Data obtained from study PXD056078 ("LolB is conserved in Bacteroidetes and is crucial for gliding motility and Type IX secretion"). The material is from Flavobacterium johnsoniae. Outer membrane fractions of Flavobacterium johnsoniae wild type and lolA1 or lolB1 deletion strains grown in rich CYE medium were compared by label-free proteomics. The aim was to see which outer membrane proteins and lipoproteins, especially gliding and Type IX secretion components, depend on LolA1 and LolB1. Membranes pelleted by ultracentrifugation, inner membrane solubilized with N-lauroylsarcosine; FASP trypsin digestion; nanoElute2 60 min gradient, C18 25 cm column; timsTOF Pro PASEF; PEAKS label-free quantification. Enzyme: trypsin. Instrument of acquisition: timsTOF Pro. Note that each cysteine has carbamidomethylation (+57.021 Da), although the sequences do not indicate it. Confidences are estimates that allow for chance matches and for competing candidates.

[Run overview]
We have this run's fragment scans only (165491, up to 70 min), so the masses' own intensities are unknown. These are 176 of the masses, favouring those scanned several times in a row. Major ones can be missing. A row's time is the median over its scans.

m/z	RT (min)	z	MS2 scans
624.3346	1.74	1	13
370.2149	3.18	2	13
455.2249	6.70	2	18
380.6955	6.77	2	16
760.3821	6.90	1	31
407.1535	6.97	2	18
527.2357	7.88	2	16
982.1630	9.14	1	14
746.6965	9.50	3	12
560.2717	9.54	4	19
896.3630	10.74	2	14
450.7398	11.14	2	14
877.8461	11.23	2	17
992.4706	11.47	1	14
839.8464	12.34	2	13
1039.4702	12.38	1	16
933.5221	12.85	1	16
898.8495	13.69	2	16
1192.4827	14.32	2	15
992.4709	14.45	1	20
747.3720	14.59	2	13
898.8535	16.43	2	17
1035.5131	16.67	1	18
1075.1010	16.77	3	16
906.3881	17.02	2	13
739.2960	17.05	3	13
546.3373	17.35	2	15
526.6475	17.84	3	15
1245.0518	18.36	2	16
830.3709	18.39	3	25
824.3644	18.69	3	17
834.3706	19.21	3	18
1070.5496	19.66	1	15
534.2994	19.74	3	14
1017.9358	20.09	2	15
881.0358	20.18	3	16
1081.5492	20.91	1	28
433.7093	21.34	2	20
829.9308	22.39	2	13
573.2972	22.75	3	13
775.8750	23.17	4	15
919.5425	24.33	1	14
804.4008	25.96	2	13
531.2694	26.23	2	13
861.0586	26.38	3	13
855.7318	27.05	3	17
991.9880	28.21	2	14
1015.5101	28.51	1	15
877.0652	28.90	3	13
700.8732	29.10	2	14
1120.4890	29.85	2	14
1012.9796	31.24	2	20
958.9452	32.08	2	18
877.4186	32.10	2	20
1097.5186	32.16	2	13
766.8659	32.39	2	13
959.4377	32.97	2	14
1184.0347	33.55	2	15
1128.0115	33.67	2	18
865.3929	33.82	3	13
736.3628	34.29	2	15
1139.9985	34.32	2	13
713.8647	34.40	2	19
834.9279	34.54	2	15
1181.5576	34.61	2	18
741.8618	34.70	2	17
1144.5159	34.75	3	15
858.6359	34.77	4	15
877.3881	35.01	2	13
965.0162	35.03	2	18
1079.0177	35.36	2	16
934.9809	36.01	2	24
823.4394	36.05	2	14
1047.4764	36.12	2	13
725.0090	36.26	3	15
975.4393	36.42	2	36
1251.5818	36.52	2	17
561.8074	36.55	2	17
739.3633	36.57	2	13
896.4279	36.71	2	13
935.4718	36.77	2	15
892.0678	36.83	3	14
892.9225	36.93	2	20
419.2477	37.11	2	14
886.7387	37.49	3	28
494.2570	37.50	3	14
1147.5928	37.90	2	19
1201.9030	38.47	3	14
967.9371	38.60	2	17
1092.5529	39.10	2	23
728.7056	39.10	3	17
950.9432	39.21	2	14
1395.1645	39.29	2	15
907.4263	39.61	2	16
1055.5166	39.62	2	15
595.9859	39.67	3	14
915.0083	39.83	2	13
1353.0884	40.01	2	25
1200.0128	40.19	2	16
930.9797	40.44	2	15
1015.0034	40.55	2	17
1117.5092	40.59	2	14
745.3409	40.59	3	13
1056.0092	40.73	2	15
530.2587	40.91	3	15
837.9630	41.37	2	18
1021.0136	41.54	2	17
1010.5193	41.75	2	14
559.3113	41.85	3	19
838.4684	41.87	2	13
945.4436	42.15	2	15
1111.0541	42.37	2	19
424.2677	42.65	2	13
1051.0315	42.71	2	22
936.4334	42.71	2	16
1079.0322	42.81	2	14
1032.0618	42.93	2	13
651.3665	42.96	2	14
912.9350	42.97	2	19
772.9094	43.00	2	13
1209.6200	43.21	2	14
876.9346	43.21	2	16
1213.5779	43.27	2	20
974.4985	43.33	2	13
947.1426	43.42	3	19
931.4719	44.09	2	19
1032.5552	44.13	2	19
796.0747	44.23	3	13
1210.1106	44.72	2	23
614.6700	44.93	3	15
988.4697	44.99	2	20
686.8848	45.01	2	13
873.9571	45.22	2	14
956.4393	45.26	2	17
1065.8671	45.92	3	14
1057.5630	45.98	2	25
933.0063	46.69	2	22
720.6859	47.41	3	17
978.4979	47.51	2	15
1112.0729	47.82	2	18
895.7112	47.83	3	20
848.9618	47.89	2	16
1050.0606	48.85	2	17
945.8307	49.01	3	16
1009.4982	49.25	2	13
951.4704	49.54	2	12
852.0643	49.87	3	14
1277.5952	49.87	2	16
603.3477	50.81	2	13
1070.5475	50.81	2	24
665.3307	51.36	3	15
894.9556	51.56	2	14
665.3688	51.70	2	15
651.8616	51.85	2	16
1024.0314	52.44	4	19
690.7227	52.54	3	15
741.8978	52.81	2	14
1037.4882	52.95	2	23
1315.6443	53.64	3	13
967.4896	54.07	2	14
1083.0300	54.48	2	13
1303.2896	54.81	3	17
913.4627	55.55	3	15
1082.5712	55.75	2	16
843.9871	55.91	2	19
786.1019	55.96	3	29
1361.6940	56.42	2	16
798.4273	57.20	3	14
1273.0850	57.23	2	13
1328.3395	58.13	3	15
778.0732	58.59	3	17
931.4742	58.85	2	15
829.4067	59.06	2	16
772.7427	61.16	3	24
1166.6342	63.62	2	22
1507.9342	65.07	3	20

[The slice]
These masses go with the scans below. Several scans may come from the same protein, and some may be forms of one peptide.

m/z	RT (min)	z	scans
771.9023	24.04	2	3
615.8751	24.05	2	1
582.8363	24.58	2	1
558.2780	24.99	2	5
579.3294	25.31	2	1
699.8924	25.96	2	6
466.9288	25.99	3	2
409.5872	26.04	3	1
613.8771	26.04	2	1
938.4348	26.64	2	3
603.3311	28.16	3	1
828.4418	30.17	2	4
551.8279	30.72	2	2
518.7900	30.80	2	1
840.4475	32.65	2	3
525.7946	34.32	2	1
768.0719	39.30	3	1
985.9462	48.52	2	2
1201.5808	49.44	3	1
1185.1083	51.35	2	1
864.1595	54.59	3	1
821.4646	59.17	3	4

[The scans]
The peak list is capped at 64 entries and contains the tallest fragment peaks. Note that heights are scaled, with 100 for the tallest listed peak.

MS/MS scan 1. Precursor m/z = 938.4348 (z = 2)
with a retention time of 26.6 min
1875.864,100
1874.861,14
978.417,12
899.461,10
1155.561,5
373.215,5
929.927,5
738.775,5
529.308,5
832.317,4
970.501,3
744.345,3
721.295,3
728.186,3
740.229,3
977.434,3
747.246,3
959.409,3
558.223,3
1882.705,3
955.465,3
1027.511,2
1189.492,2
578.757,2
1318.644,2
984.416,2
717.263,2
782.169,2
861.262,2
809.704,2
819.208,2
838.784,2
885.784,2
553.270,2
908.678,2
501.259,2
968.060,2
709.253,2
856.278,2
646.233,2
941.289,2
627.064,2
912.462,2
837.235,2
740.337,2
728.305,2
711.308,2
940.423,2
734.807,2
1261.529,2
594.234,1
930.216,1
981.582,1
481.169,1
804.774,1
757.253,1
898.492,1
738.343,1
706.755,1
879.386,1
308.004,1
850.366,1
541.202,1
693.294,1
Best hit: WQDQYGAGAPN(deam)ASGVPTR, 85%
Fragment matches: 373.22 y3 | 529.31 y5 | 899.46 y9 | 970.50 y10 | 1027.51 y11 | 1155.56 y13 | 1318.64 y14 | 558.22 b4 | 721.30 b5 | 1189.49 b11 | 541.20 b4-NH3 | 832.32 b7-NH3 | 959.41 b9-H2O | 693.29 a5 | 929.93 precursor-NH3++ | 1875.86 precursor

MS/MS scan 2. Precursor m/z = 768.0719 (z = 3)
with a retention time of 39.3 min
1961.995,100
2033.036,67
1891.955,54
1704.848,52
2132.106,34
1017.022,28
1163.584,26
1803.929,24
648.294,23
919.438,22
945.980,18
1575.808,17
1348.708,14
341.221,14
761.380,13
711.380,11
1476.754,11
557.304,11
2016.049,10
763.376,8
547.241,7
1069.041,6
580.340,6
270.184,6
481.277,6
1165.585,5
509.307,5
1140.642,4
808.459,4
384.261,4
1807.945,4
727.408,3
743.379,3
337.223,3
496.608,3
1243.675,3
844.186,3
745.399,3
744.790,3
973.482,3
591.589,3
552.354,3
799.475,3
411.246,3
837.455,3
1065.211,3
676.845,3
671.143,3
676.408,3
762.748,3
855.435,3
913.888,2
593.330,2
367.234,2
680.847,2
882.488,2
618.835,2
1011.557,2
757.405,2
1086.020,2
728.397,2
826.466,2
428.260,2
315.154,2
Best hit: GIVAASVEVQGKPFSAITDAEGR, 99%
Fragment matches: 547.24 y5 | 648.29 y6 | 761.38 y7 | 919.44 y9 | 1163.58 y11 | 1348.71 y13 | 1476.75 y14 | 1575.81 y15 | 1704.85 y16 | 1803.93 y17 | 945.98 y18++ | 1962.00 y19 | 2033.04 y20 | 1017.02 y20++ | 2132.11 y21 | 270.18 b3 | 341.22 b4 | 727.41 b8 | 826.47 b9 | 1011.56 b11 | 743.38 y7-H2O | 481.28 b6-H2O | 580.34 b7-H2O | 808.46 b9-H2O

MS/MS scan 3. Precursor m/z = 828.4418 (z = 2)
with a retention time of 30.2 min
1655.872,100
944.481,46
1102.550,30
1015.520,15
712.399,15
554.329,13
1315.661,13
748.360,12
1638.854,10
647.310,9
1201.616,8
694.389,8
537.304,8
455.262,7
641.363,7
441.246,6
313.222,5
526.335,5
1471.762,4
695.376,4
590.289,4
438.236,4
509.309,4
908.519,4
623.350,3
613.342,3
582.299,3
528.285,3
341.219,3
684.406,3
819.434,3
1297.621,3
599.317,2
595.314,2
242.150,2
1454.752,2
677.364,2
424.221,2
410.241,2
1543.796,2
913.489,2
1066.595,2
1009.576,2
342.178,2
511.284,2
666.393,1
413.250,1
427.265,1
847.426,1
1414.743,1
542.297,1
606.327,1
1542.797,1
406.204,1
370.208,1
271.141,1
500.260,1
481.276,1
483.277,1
Best hit: IAGVNVSAPVTGPSGSSR, 99%
Fragment matches: 406.20 y4 | 590.29 y6 | 647.31 y7 | 748.36 y8 | 847.43 y9 | 424.22 y9++ | 944.48 y10 | 1015.52 y11 | 1102.55 y12 | 1201.62 y13 | 1315.66 y14 | 1414.74 y15 | 1471.76 y16 | 1542.80 y17 | 242.15 b3 | 341.22 b4 | 455.26 b5 | 554.33 b6 | 641.36 b7 | 712.40 b8 | 908.52 b10 | 1009.58 b11 | 1066.60 b12 | 438.24 b5-NH3 | 537.30 b6-NH3 | 623.35 b7-H2O | 694.39 b8-H2O | 695.38 b8-NH3 | 313.22 a4 | 427.27 a5 | 526.34 a6 | 684.41 a8 | 819.43 precursor-H2O++ | 1655.87 precursor | 271.14 internal GVN | 342.18 internal AGVN | 370.21 internal GVNV | 1543.80 y17 M+1

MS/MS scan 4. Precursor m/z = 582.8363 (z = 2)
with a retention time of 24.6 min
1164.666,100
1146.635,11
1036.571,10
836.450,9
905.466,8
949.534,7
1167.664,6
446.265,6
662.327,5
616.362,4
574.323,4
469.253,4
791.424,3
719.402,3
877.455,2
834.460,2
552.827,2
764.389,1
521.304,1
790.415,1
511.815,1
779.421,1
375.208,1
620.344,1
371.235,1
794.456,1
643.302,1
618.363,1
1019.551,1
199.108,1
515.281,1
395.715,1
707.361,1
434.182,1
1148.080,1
Best hit: KSLGYAVGEIK, 50% or KSLGYAVGELK, 50%
Fragment matches (first sequence): 446.27 y4 | 616.36 y6 | 779.42 y7 | 836.45 y8 | 949.53 y9 | 1036.57 y10 | 620.34 b6 | 719.40 b7 | 905.47 b9 | 371.24 y3-H2O | 1019.55 y10-NH3 | 199.11 b2-NH3 | 574.32 precursor-NH3++ | 1164.67 precursor

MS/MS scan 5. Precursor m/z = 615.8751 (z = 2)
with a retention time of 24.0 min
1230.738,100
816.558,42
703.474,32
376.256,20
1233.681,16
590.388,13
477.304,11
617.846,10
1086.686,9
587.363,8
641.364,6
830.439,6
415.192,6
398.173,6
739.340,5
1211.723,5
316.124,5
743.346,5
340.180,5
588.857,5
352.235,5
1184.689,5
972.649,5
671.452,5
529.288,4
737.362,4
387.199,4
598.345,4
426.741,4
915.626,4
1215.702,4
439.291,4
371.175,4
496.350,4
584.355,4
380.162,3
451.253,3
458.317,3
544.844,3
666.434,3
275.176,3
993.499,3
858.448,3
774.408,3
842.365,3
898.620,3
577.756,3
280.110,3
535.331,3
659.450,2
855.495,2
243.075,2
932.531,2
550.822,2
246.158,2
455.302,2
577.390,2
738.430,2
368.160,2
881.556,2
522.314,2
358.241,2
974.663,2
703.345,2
Best hit: GSNGVILITTKK, 99%
Fragment matches: 376.26 y3 | 477.30 y4 | 590.39 y5 | 703.47 y6 | 352.24 y6++ | 816.56 y7 | 915.63 y8 | 458.32 y8++ | 972.65 y9 | 1086.69 y10 | 587.36 y11++ | 316.12 b4 | 415.19 b5 | 641.36 b7 | 855.50 b9 | 358.24 y3-H2O | 535.33 y10-NH3++ | 398.17 b5-NH3 | 387.20 a5 | 1230.74 precursor

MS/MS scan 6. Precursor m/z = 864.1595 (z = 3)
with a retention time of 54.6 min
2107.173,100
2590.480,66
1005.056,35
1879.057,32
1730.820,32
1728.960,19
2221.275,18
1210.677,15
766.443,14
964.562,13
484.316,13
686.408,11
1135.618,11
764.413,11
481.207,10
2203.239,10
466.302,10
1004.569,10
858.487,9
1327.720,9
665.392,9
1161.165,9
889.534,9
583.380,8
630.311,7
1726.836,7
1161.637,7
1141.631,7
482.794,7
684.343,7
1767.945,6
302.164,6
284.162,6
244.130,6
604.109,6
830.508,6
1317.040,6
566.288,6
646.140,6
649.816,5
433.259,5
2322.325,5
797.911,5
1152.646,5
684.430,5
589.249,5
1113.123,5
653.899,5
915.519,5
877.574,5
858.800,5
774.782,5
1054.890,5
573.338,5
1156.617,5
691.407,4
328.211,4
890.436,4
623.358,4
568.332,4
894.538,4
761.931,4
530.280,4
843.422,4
Best hit: VAVTLVETTQELKDVVVTSFGVKK, 90%
Fragment matches: 665.39 y6 | 766.44 y7 | 433.26 y8++ | 482.79 y9++ | 653.90 y12++ | 1879.06 y17 | 1004.57 y18++ | 2107.17 y19 | 1161.17 y21++ | 1210.68 y22++ | 484.32 b5 | 583.38 b6 | 764.41 b14++ | 1161.64 y11-NH3 | 2203.24 y20-NH3 | 1152.65 y21-NH3++ | 466.30 b5-H2O | 858.49 precursor-NH3+++ | 2590.48 precursor

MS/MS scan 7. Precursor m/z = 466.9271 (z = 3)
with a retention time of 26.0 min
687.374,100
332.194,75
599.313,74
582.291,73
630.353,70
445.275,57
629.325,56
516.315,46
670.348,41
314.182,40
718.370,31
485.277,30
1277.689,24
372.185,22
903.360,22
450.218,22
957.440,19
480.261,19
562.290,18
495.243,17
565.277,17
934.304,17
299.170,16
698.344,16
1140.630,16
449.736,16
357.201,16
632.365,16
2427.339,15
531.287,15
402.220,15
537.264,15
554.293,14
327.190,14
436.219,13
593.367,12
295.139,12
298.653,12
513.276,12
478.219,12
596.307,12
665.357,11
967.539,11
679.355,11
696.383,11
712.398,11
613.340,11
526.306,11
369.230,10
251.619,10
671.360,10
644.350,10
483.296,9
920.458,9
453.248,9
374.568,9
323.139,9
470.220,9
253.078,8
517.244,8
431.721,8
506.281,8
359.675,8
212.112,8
Best hit: NKEINLGNALQGK, 99%
Fragment matches: 332.19 y3 | 445.28 y4 | 516.32 y5 | 630.35 y6 | 687.37 y7 | 372.19 b3 | 485.28 b4 | 599.31 b5 | 712.40 b6 | 314.18 y3-H2O | 613.34 y6-NH3 | 670.35 y7-NH3 | 582.29 b5-NH3 | 299.17 internal NAL

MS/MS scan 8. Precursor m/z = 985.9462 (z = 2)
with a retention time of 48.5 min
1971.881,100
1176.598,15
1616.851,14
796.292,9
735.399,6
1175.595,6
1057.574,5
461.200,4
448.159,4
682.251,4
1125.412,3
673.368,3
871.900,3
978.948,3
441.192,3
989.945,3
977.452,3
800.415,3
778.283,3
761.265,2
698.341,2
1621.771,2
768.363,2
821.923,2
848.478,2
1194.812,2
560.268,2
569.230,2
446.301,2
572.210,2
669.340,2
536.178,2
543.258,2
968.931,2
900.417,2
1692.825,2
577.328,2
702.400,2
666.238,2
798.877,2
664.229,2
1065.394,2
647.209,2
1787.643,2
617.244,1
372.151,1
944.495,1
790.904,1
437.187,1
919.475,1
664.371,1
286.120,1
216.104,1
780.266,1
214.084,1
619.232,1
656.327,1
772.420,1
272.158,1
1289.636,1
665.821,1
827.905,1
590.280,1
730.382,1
Best hit: GDGMSSFNPDDIASMSVLK, 90%
Fragment matches: 446.30 y4 | 577.33 y5 | 664.37 y6 | 735.40 y7 | 848.48 y8 | 1175.60 y11 | 1289.64 y12 | 682.25 b7 | 796.29 b8 | 664.23 b7-H2O | 778.28 b8-H2O

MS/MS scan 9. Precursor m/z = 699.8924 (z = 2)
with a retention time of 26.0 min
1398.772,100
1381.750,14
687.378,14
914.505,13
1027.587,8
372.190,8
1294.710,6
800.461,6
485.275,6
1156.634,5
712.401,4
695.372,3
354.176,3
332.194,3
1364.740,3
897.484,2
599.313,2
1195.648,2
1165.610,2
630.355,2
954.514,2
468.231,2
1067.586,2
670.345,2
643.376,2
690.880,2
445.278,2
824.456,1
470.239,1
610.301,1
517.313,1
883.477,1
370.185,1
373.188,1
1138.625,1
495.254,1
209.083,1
The same neutral mass as scan 7, at another charge and at about the same time. The peaks in common include that scan's b3, b4, b5, b6, y3, y4, y6 and y7.
Best hit: NKEINLGNALQGK, 99%
Fragment matches: 332.19 y3 | 445.28 y4 | 630.36 y6 | 687.38 y7 | 800.46 y8 | 914.51 y9 | 1027.59 y10 | 1156.63 y11 | 372.19 b3 | 485.28 b4 | 599.31 b5 | 712.40 b6 | 883.48 b8 | 954.51 b9 | 1067.59 b10 | 1195.65 b11 | 670.35 y7-NH3 | 897.48 y9-NH3 | 1138.63 y11-H2O | 354.18 b3-H2O | 695.37 b6-NH3 | 690.88 precursor-H2O++ | 1398.77 precursor

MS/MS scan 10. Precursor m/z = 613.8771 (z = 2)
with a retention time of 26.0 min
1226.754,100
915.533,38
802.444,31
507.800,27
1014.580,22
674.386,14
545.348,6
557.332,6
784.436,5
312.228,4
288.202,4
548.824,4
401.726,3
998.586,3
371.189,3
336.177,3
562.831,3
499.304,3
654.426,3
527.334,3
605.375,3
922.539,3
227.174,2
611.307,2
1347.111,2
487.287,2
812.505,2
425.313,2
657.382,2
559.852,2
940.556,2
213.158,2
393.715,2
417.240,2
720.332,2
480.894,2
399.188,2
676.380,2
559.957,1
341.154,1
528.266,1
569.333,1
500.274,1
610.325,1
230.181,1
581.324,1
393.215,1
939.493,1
Best hit: LVVLQEKEIR, 99%
Fragment matches: 288.20 y2 | 417.24 y3 | 545.35 y4 | 674.39 y5 | 802.44 y6 | 401.73 y6++ | 915.53 y7 | 1014.58 y8 | 507.80 y8++ | 557.33 y9++ | 213.16 b2 | 312.23 b3 | 425.31 b4 | 527.33 y4-H2O | 784.44 y6-H2O | 393.22 y6-NH3++ | 548.82 y9-NH3++ | 922.54 b8-NH3 | 605.38 precursor-NH3++ | 1226.75 precursor | 500.27 internal EKEI

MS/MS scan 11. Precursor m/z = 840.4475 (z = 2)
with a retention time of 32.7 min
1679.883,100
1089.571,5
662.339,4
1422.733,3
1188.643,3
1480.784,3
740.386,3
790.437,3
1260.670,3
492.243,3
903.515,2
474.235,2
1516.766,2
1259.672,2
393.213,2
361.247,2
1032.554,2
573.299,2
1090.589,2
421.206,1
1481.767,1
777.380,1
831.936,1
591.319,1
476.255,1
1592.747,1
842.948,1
Best hit: SLGYAVGEIKGEDLTK, 50% or SLGYAVGELKGEDLTK, 50%
Fragment matches (first sequence): 361.25 y3 | 662.34 y6 | 790.44 y7 | 903.52 y8 | 1032.55 y9 | 1089.57 y10 | 1188.64 y11 | 1259.67 y12 | 1422.73 y13 | 740.39 y14++ | 421.21 b4 | 492.24 b5 | 591.32 b6 | 777.38 b8 | 474.24 b5-H2O | 573.30 b6-H2O | 1516.77 b15-NH3 | 393.21 a4 | 831.94 precursor-NH3++ | 1679.88 precursor | 1260.67 y12 M+1

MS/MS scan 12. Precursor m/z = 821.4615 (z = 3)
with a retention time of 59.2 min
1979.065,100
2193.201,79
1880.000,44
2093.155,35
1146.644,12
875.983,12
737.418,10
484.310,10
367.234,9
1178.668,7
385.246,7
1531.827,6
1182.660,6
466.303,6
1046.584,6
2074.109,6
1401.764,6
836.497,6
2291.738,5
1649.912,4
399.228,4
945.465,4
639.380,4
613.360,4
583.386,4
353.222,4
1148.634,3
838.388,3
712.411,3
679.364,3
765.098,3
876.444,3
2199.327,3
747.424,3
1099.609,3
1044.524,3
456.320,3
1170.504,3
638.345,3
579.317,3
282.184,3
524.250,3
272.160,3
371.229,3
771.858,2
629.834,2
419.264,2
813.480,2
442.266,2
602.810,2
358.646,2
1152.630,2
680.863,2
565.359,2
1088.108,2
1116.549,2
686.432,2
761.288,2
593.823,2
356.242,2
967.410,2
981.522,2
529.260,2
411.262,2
Against scan 6, the neutral mass is about 128.09 Da lighter. Recurring here: that scan's b5 and b6. Moved by the same mass, divided by the ion's charge: that scan's y7 to 638.35 (y6 here), y19 to 1979.07 (y18 here), y22++ to 1146.64 (y21++ here).
Best hit: VAVTLVETTQELKDVVVTSFGVK, 99%
Fragment matches: 638.35 y6 | 737.42 y7 | 836.50 y8 | 1178.67 y11 | 1649.91 y15 | 875.98 y16++ | 1880.00 y17 | 1979.07 y18 | 1046.58 y19++ | 2193.20 y20 | 1146.64 y21++ | 371.23 b4 | 484.31 b5 | 583.39 b6 | 712.41 b7 | 813.48 b8 | 1531.83 y14-NH3 | 981.52 y18-NH3++ | 2074.11 y19-H2O | 1088.11 y20-H2O++ | 353.22 b4-H2O | 466.30 b5-H2O | 456.32 a5 | 272.16 internal AVT | 385.25 internal AVTL | 442.27 internal KDVV

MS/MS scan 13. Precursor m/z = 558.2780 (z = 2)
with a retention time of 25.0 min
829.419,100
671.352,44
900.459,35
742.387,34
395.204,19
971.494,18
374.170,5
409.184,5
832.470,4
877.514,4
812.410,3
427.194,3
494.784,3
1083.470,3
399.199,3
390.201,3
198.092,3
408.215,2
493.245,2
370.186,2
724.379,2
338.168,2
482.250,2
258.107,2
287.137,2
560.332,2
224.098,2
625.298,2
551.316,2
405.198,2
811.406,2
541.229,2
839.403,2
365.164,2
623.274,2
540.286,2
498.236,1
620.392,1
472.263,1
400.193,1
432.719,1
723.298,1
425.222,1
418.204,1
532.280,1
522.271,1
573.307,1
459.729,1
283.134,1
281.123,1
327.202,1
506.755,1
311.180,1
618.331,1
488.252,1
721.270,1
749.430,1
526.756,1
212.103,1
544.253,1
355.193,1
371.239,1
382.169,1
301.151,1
Best hit: GSAASALYGYR, 99%
Fragment matches: 395.20 y3 | 671.35 y5 | 742.39 y6 | 829.42 y7 | 900.46 y8 | 971.49 y9 | 287.14 b4 | 374.17 b5 | 811.41 y7-H2O | 427.19 b6-H2O | 540.29 b7-H2O | 301.15 internal AASA

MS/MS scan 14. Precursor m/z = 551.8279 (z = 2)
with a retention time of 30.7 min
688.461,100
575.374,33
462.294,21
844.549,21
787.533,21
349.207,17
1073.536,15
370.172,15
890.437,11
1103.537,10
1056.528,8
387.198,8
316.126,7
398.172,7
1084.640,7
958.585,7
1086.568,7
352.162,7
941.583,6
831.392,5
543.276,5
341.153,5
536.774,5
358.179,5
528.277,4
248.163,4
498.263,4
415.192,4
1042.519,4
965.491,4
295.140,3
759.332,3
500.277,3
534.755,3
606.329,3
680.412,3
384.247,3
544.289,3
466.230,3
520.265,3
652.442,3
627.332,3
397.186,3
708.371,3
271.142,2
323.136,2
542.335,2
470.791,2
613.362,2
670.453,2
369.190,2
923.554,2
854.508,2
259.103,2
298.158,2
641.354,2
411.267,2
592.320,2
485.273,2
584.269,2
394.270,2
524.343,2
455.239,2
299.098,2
Relative to scan 5, this peptide measures about 128.09 Da lighter. Shared peaks include that scan's b4, b5 and b7. Moved by the same mass: that scan's y3 to 248.16 (y2 here), y4 to 349.21 (y3 here), y5 to 462.29 (y4 here), y6 to 575.37 (y5 here), y7 to 688.46 (y6 here).
Best hit: GSNGVILITTK, 99%
Fragment matches: 248.16 y2 | 349.21 y3 | 462.29 y4 | 575.37 y5 | 688.46 y6 | 787.53 y7 | 394.27 y7++ | 844.55 y8 | 958.59 y9 | 259.10 b3 | 316.13 b4 | 415.19 b5 | 528.28 b6 | 641.35 b7 | 670.45 y6-H2O | 941.58 y9-NH3 | 470.79 y9-H2O++ | 299.10 b4-NH3 | 397.19 b5-H2O | 398.17 b5-NH3 | 387.20 a5 | 613.36 a7 | 271.14 internal NGV

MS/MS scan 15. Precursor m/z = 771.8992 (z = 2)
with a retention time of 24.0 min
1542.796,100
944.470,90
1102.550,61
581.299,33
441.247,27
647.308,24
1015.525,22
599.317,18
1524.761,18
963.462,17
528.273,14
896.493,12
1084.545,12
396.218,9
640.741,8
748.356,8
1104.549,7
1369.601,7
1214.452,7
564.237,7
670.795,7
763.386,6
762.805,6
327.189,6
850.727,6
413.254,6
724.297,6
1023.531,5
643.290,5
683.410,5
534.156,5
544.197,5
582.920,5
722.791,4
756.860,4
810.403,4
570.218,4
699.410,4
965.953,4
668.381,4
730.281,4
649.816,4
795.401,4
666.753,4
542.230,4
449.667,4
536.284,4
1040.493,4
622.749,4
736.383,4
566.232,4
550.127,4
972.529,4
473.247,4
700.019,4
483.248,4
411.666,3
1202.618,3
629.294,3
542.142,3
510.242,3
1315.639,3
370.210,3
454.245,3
Relative to scan 3, the neutral mass is about 113.09 Da lighter. Shared peaks include that scan's y7, y8, y10, y11, y12 and y14. Shifted by that mass: that scan's b6 to 441.25 (b5 here), b7 to 528.27 (b6 here), b8 to 599.32 (b7 here), b11 to 896.49 (b10 here).
Best hit: AGVNVSAPVTGPSGSSR, 90%
Fragment matches: 647.31 y7 | 748.36 y8 | 944.47 y10 | 1015.53 y11 | 1102.55 y12 | 1315.64 y14 | 736.38 y16++ | 441.25 b5 | 528.27 b6 | 599.32 b7 | 896.49 b10 | 629.29 y7-H2O | 1084.55 y12-H2O | 649.82 y14-NH3++ | 581.30 b7-H2O | 413.25 a5 | 763.39 precursor-NH3++ | 1542.80 precursor | 370.21 internal GVNV

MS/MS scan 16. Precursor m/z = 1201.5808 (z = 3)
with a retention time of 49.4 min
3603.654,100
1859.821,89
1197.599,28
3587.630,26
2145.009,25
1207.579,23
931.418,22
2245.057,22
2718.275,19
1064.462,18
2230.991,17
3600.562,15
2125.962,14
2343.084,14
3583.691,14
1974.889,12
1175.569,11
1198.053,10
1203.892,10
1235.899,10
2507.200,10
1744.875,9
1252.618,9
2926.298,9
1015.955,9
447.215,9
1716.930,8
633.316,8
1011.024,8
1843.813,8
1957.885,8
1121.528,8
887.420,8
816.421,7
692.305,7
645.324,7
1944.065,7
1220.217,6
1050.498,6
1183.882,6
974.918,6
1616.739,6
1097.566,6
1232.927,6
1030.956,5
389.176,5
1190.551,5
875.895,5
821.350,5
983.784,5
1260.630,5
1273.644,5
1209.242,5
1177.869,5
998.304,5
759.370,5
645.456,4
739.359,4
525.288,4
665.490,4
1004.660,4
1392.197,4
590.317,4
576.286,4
Best hit: GATSASGLNQPLYVVDGIPIDNTQQGNAGMWGGADK, 90%
Fragment matches: 447.22 y5 | 821.35 y8 | 1859.82 y18 | 2145.01 y21 | 2343.08 y23 | 645.32 b8 | 759.37 b9 | 887.42 b10 | 1097.57 b12 | 1260.63 b13 | 1064.46 y21-NH3++

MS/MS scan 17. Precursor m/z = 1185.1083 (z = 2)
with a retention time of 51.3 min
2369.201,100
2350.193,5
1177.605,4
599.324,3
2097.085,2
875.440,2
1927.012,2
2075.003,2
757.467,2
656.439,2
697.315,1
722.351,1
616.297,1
Best hit: NGTGIGVDFSTNSTFNTPVSLLK, 60%
Fragment matches: 656.44 y6 | 757.47 y7 | 1927.01 y18 | 2097.09 y20 | 599.32 b7 | 697.32 b8-NH3 | 2369.20 precursor

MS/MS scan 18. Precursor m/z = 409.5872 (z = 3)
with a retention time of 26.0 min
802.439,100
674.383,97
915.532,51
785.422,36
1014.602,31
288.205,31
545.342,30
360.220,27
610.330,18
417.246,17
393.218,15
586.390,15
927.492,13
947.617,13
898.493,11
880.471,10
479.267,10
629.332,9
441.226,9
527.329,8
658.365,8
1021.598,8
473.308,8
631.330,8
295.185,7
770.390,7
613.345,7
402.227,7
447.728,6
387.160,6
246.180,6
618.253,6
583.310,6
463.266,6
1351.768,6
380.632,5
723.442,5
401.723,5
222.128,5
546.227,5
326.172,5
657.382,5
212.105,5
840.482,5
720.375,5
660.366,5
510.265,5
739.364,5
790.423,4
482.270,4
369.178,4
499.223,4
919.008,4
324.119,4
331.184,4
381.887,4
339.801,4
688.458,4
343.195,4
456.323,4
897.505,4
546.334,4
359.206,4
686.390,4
The same neutral mass as scan 10, in a different charge state and at about the same time. Shared peaks include scan 10's y2, y3, y4, y5, y6, y6++, y7 and y8.
Best hit: LVVLQEKEIR, 99%
Fragment matches: 288.21 y2 | 417.25 y3 | 545.34 y4 | 674.38 y5 | 802.44 y6 | 401.72 y6++ | 915.53 y7 | 1014.60 y8 | 527.33 y4-H2O | 785.42 y6-NH3 | 393.22 y6-NH3++ | 897.51 y7-H2O | 898.49 y7-NH3

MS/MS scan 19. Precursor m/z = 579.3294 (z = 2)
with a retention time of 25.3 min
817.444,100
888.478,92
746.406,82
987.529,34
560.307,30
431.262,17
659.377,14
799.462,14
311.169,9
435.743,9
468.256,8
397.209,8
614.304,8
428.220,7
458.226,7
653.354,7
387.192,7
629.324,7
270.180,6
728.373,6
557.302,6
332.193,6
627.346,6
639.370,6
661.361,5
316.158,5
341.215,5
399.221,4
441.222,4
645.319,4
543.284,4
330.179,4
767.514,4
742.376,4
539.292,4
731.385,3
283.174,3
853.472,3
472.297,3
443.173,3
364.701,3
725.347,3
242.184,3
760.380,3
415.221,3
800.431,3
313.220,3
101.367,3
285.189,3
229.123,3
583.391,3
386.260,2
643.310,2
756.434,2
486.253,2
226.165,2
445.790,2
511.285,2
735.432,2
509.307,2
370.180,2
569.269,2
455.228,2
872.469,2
Against scan 2, this peptide measures about 1144.55 Da lighter. Shared peaks include scan 2's b3 and b4. Shifted by that mass: scan 2's y15 to 431.26 (y4 here), y16 to 560.31 (y5 here), y17 to 659.38 (y6 here), y19 to 817.44 (y8 here), y20 to 888.48 (y9 here).
Best hit: GIVAASVEVQGK, 99%
Fragment matches: 332.19 y3 | 431.26 y4 | 560.31 y5 | 659.38 y6 | 746.41 y7 | 817.44 y8 | 888.48 y9 | 987.53 y10 | 270.18 b3 | 341.22 b4 | 543.28 y5-NH3 | 364.70 y7-H2O++ | 435.74 y9-H2O++ | 242.18 a3 | 415.22 internal SVEV

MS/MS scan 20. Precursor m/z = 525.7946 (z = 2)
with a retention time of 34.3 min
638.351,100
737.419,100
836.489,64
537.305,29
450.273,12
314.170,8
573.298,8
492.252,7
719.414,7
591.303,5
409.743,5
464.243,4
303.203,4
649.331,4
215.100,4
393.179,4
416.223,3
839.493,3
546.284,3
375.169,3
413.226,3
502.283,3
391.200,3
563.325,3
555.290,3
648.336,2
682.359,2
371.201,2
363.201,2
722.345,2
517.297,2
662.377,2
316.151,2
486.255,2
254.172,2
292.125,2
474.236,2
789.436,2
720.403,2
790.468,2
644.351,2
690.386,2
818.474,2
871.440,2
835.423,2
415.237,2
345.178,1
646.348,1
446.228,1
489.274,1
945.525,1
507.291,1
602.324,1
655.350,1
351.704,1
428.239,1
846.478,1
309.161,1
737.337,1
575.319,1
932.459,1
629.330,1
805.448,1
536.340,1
Against scan 12, the neutral mass is about 1411.79 Da lighter. Recurring here: that scan's y6, y7 and y8.
Best hit: DVVVTSFGVK, 99%
Fragment matches: 303.20 y3 | 450.27 y4 | 537.31 y5 | 638.35 y6 | 737.42 y7 | 836.49 y8 | 215.10 b2 | 314.17 b3 | 719.41 y7-H2O | 818.47 y8-H2O | 409.74 y8-H2O++ | 391.20 internal SFGV | 393.18 internal TSFG

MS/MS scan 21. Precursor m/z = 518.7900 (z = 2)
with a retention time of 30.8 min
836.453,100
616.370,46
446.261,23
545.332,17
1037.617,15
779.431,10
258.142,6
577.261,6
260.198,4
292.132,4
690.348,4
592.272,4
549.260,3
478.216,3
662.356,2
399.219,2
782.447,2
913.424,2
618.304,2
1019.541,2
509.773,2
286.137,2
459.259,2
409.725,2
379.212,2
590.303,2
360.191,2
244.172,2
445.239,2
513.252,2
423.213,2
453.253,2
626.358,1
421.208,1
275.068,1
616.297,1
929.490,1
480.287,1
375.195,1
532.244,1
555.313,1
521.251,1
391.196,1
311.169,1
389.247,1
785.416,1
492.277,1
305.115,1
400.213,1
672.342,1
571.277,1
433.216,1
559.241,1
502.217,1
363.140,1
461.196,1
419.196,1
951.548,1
Best hit: SLGYAVGEIK, 50% or SLGYAVGELK, 50%
Fragment matches (first sequence): 260.20 y2 | 389.25 y3 | 446.26 y4 | 545.33 y5 | 616.37 y6 | 779.43 y7 | 836.45 y8 | 258.14 b3 | 421.21 b4 | 409.73 y8-H2O++ | 292.13 internal GYA | 391.20 internal GYAV

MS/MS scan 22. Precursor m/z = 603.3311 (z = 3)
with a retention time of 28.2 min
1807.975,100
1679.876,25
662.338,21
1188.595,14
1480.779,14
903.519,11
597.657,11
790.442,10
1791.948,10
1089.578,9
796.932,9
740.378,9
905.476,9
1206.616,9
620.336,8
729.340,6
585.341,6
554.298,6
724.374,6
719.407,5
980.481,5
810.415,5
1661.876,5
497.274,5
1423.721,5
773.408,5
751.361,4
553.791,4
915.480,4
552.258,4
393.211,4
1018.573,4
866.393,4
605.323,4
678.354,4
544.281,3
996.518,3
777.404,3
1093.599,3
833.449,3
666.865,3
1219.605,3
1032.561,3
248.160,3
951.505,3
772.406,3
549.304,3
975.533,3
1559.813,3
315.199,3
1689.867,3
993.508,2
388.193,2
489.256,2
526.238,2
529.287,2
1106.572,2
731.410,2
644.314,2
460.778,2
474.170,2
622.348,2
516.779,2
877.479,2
Best hit: KSLGYAVGEIKGEDLTK, 50% or KSLGYAVGELKGEDLTK, 50%
Fragment matches (first sequence): 248.16 y2 | 605.32 y5 | 662.34 y6 | 790.44 y7 | 903.52 y8 | 1032.56 y9 | 516.78 y9++ | 1089.58 y10 | 740.38 y14++ | 796.93 y15++ | 1679.88 y16 | 549.30 b5 | 620.34 b6 | 719.41 b7 | 905.48 b9 | 1018.57 b10 | 666.87 b13++ | 724.37 b14++ | 1661.88 b16 | 644.31 y6-H2O | 772.41 y7-H2O | 773.41 y7-NH3 | 877.48 a9 | 597.66 precursor-NH3+++ | 1807.98 precursor

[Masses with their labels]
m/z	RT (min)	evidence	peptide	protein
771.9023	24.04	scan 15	AGVNVSAPVTGPSGSSR	SusC-like TonB-dependent receptor (A5FGE4)
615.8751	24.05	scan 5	GSNGVILITTKK	SusC-like TonB-dependent receptor (A5FGE4)
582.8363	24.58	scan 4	KSLGYAVGEIK (I or L uncertain)	SusC-like TonB-dependent receptor (A5FGE4)
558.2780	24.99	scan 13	GSAASALYGYR	SusC-like TonB-dependent receptor (A5FGE4)
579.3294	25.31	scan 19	GIVAASVEVQGK	SusC-like TonB-dependent receptor (A5FGE4)
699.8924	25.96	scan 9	NKEINLGNALQGK	SusC-like TonB-dependent receptor (A5FGE4)
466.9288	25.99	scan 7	NKEINLGNALQGK	SusC-like TonB-dependent receptor (A5FGE4)
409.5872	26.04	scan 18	LVVLQEKEIR	SusC-like TonB-dependent receptor (A5FGE4)
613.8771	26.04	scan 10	LVVLQEKEIR	SusC-like TonB-dependent receptor (A5FGE4)
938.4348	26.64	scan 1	WQDQYGAGAPN(deam)ASGVPTR	SusC-like TonB-dependent receptor (A5FGE4)
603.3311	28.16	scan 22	KSLGYAVGEIKGEDLTK (I or L uncertain)	SusC-like TonB-dependent receptor (A5FGE4)
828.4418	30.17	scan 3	IAGVNVSAPVTGPSGSSR	SusC-like TonB-dependent receptor (A5FGE4)
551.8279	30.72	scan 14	GSNGVILITTK	SusC-like TonB-dependent receptor (A5FGE4)
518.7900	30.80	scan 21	SLGYAVGEIK (I or L uncertain)	SusC-like TonB-dependent receptor (A5FGE4)
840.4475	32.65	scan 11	SLGYAVGEIKGEDLTK (I or L uncertain)	SusC-like TonB-dependent receptor (A5FGE4)
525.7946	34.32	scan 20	DVVVTSFGVK	SusC-like TonB-dependent receptor (A5FGE4)
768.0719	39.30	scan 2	GIVAASVEVQGKPFSAITDAEGR	SusC-like TonB-dependent receptor (A5FGE4)
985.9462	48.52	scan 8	GDGMSSFNPDDIASMSVLK	SusC-like TonB-dependent receptor (A5FGE4)
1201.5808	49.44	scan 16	GATSASGLNQPLYVVDGIPIDNTQQGNAGMWGGADK	SusC-like TonB-dependent receptor (A5FGE4)
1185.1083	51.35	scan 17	NGTGIGVDFSTNSTFNTPVSLLK (uncertain)	SusC-like TonB-dependent receptor (A5FGE4), if the peptide is right
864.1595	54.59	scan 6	VAVTLVETTQELKDVVVTSFGVKK	SusC-like TonB-dependent receptor (A5FGE4)
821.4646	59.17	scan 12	VAVTLVETTQELKDVVVTSFGVK	SusC-like TonB-dependent receptor (A5FGE4)

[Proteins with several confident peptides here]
- Scans 1, 2, 3, 4, 5, 6, 7, 8, 9, 10, 11, 12, 13, 14, 15, 16, 18, 19, 20, 21 and 22: 19 peptides of SusC-like TonB-dependent receptor (Fjoh_2711, A5FGE4). These scans cover residues 38-60, 83-116, 119-166, 171-248 and 274-291 of its 1032 residues. Scan 17 may belong here too.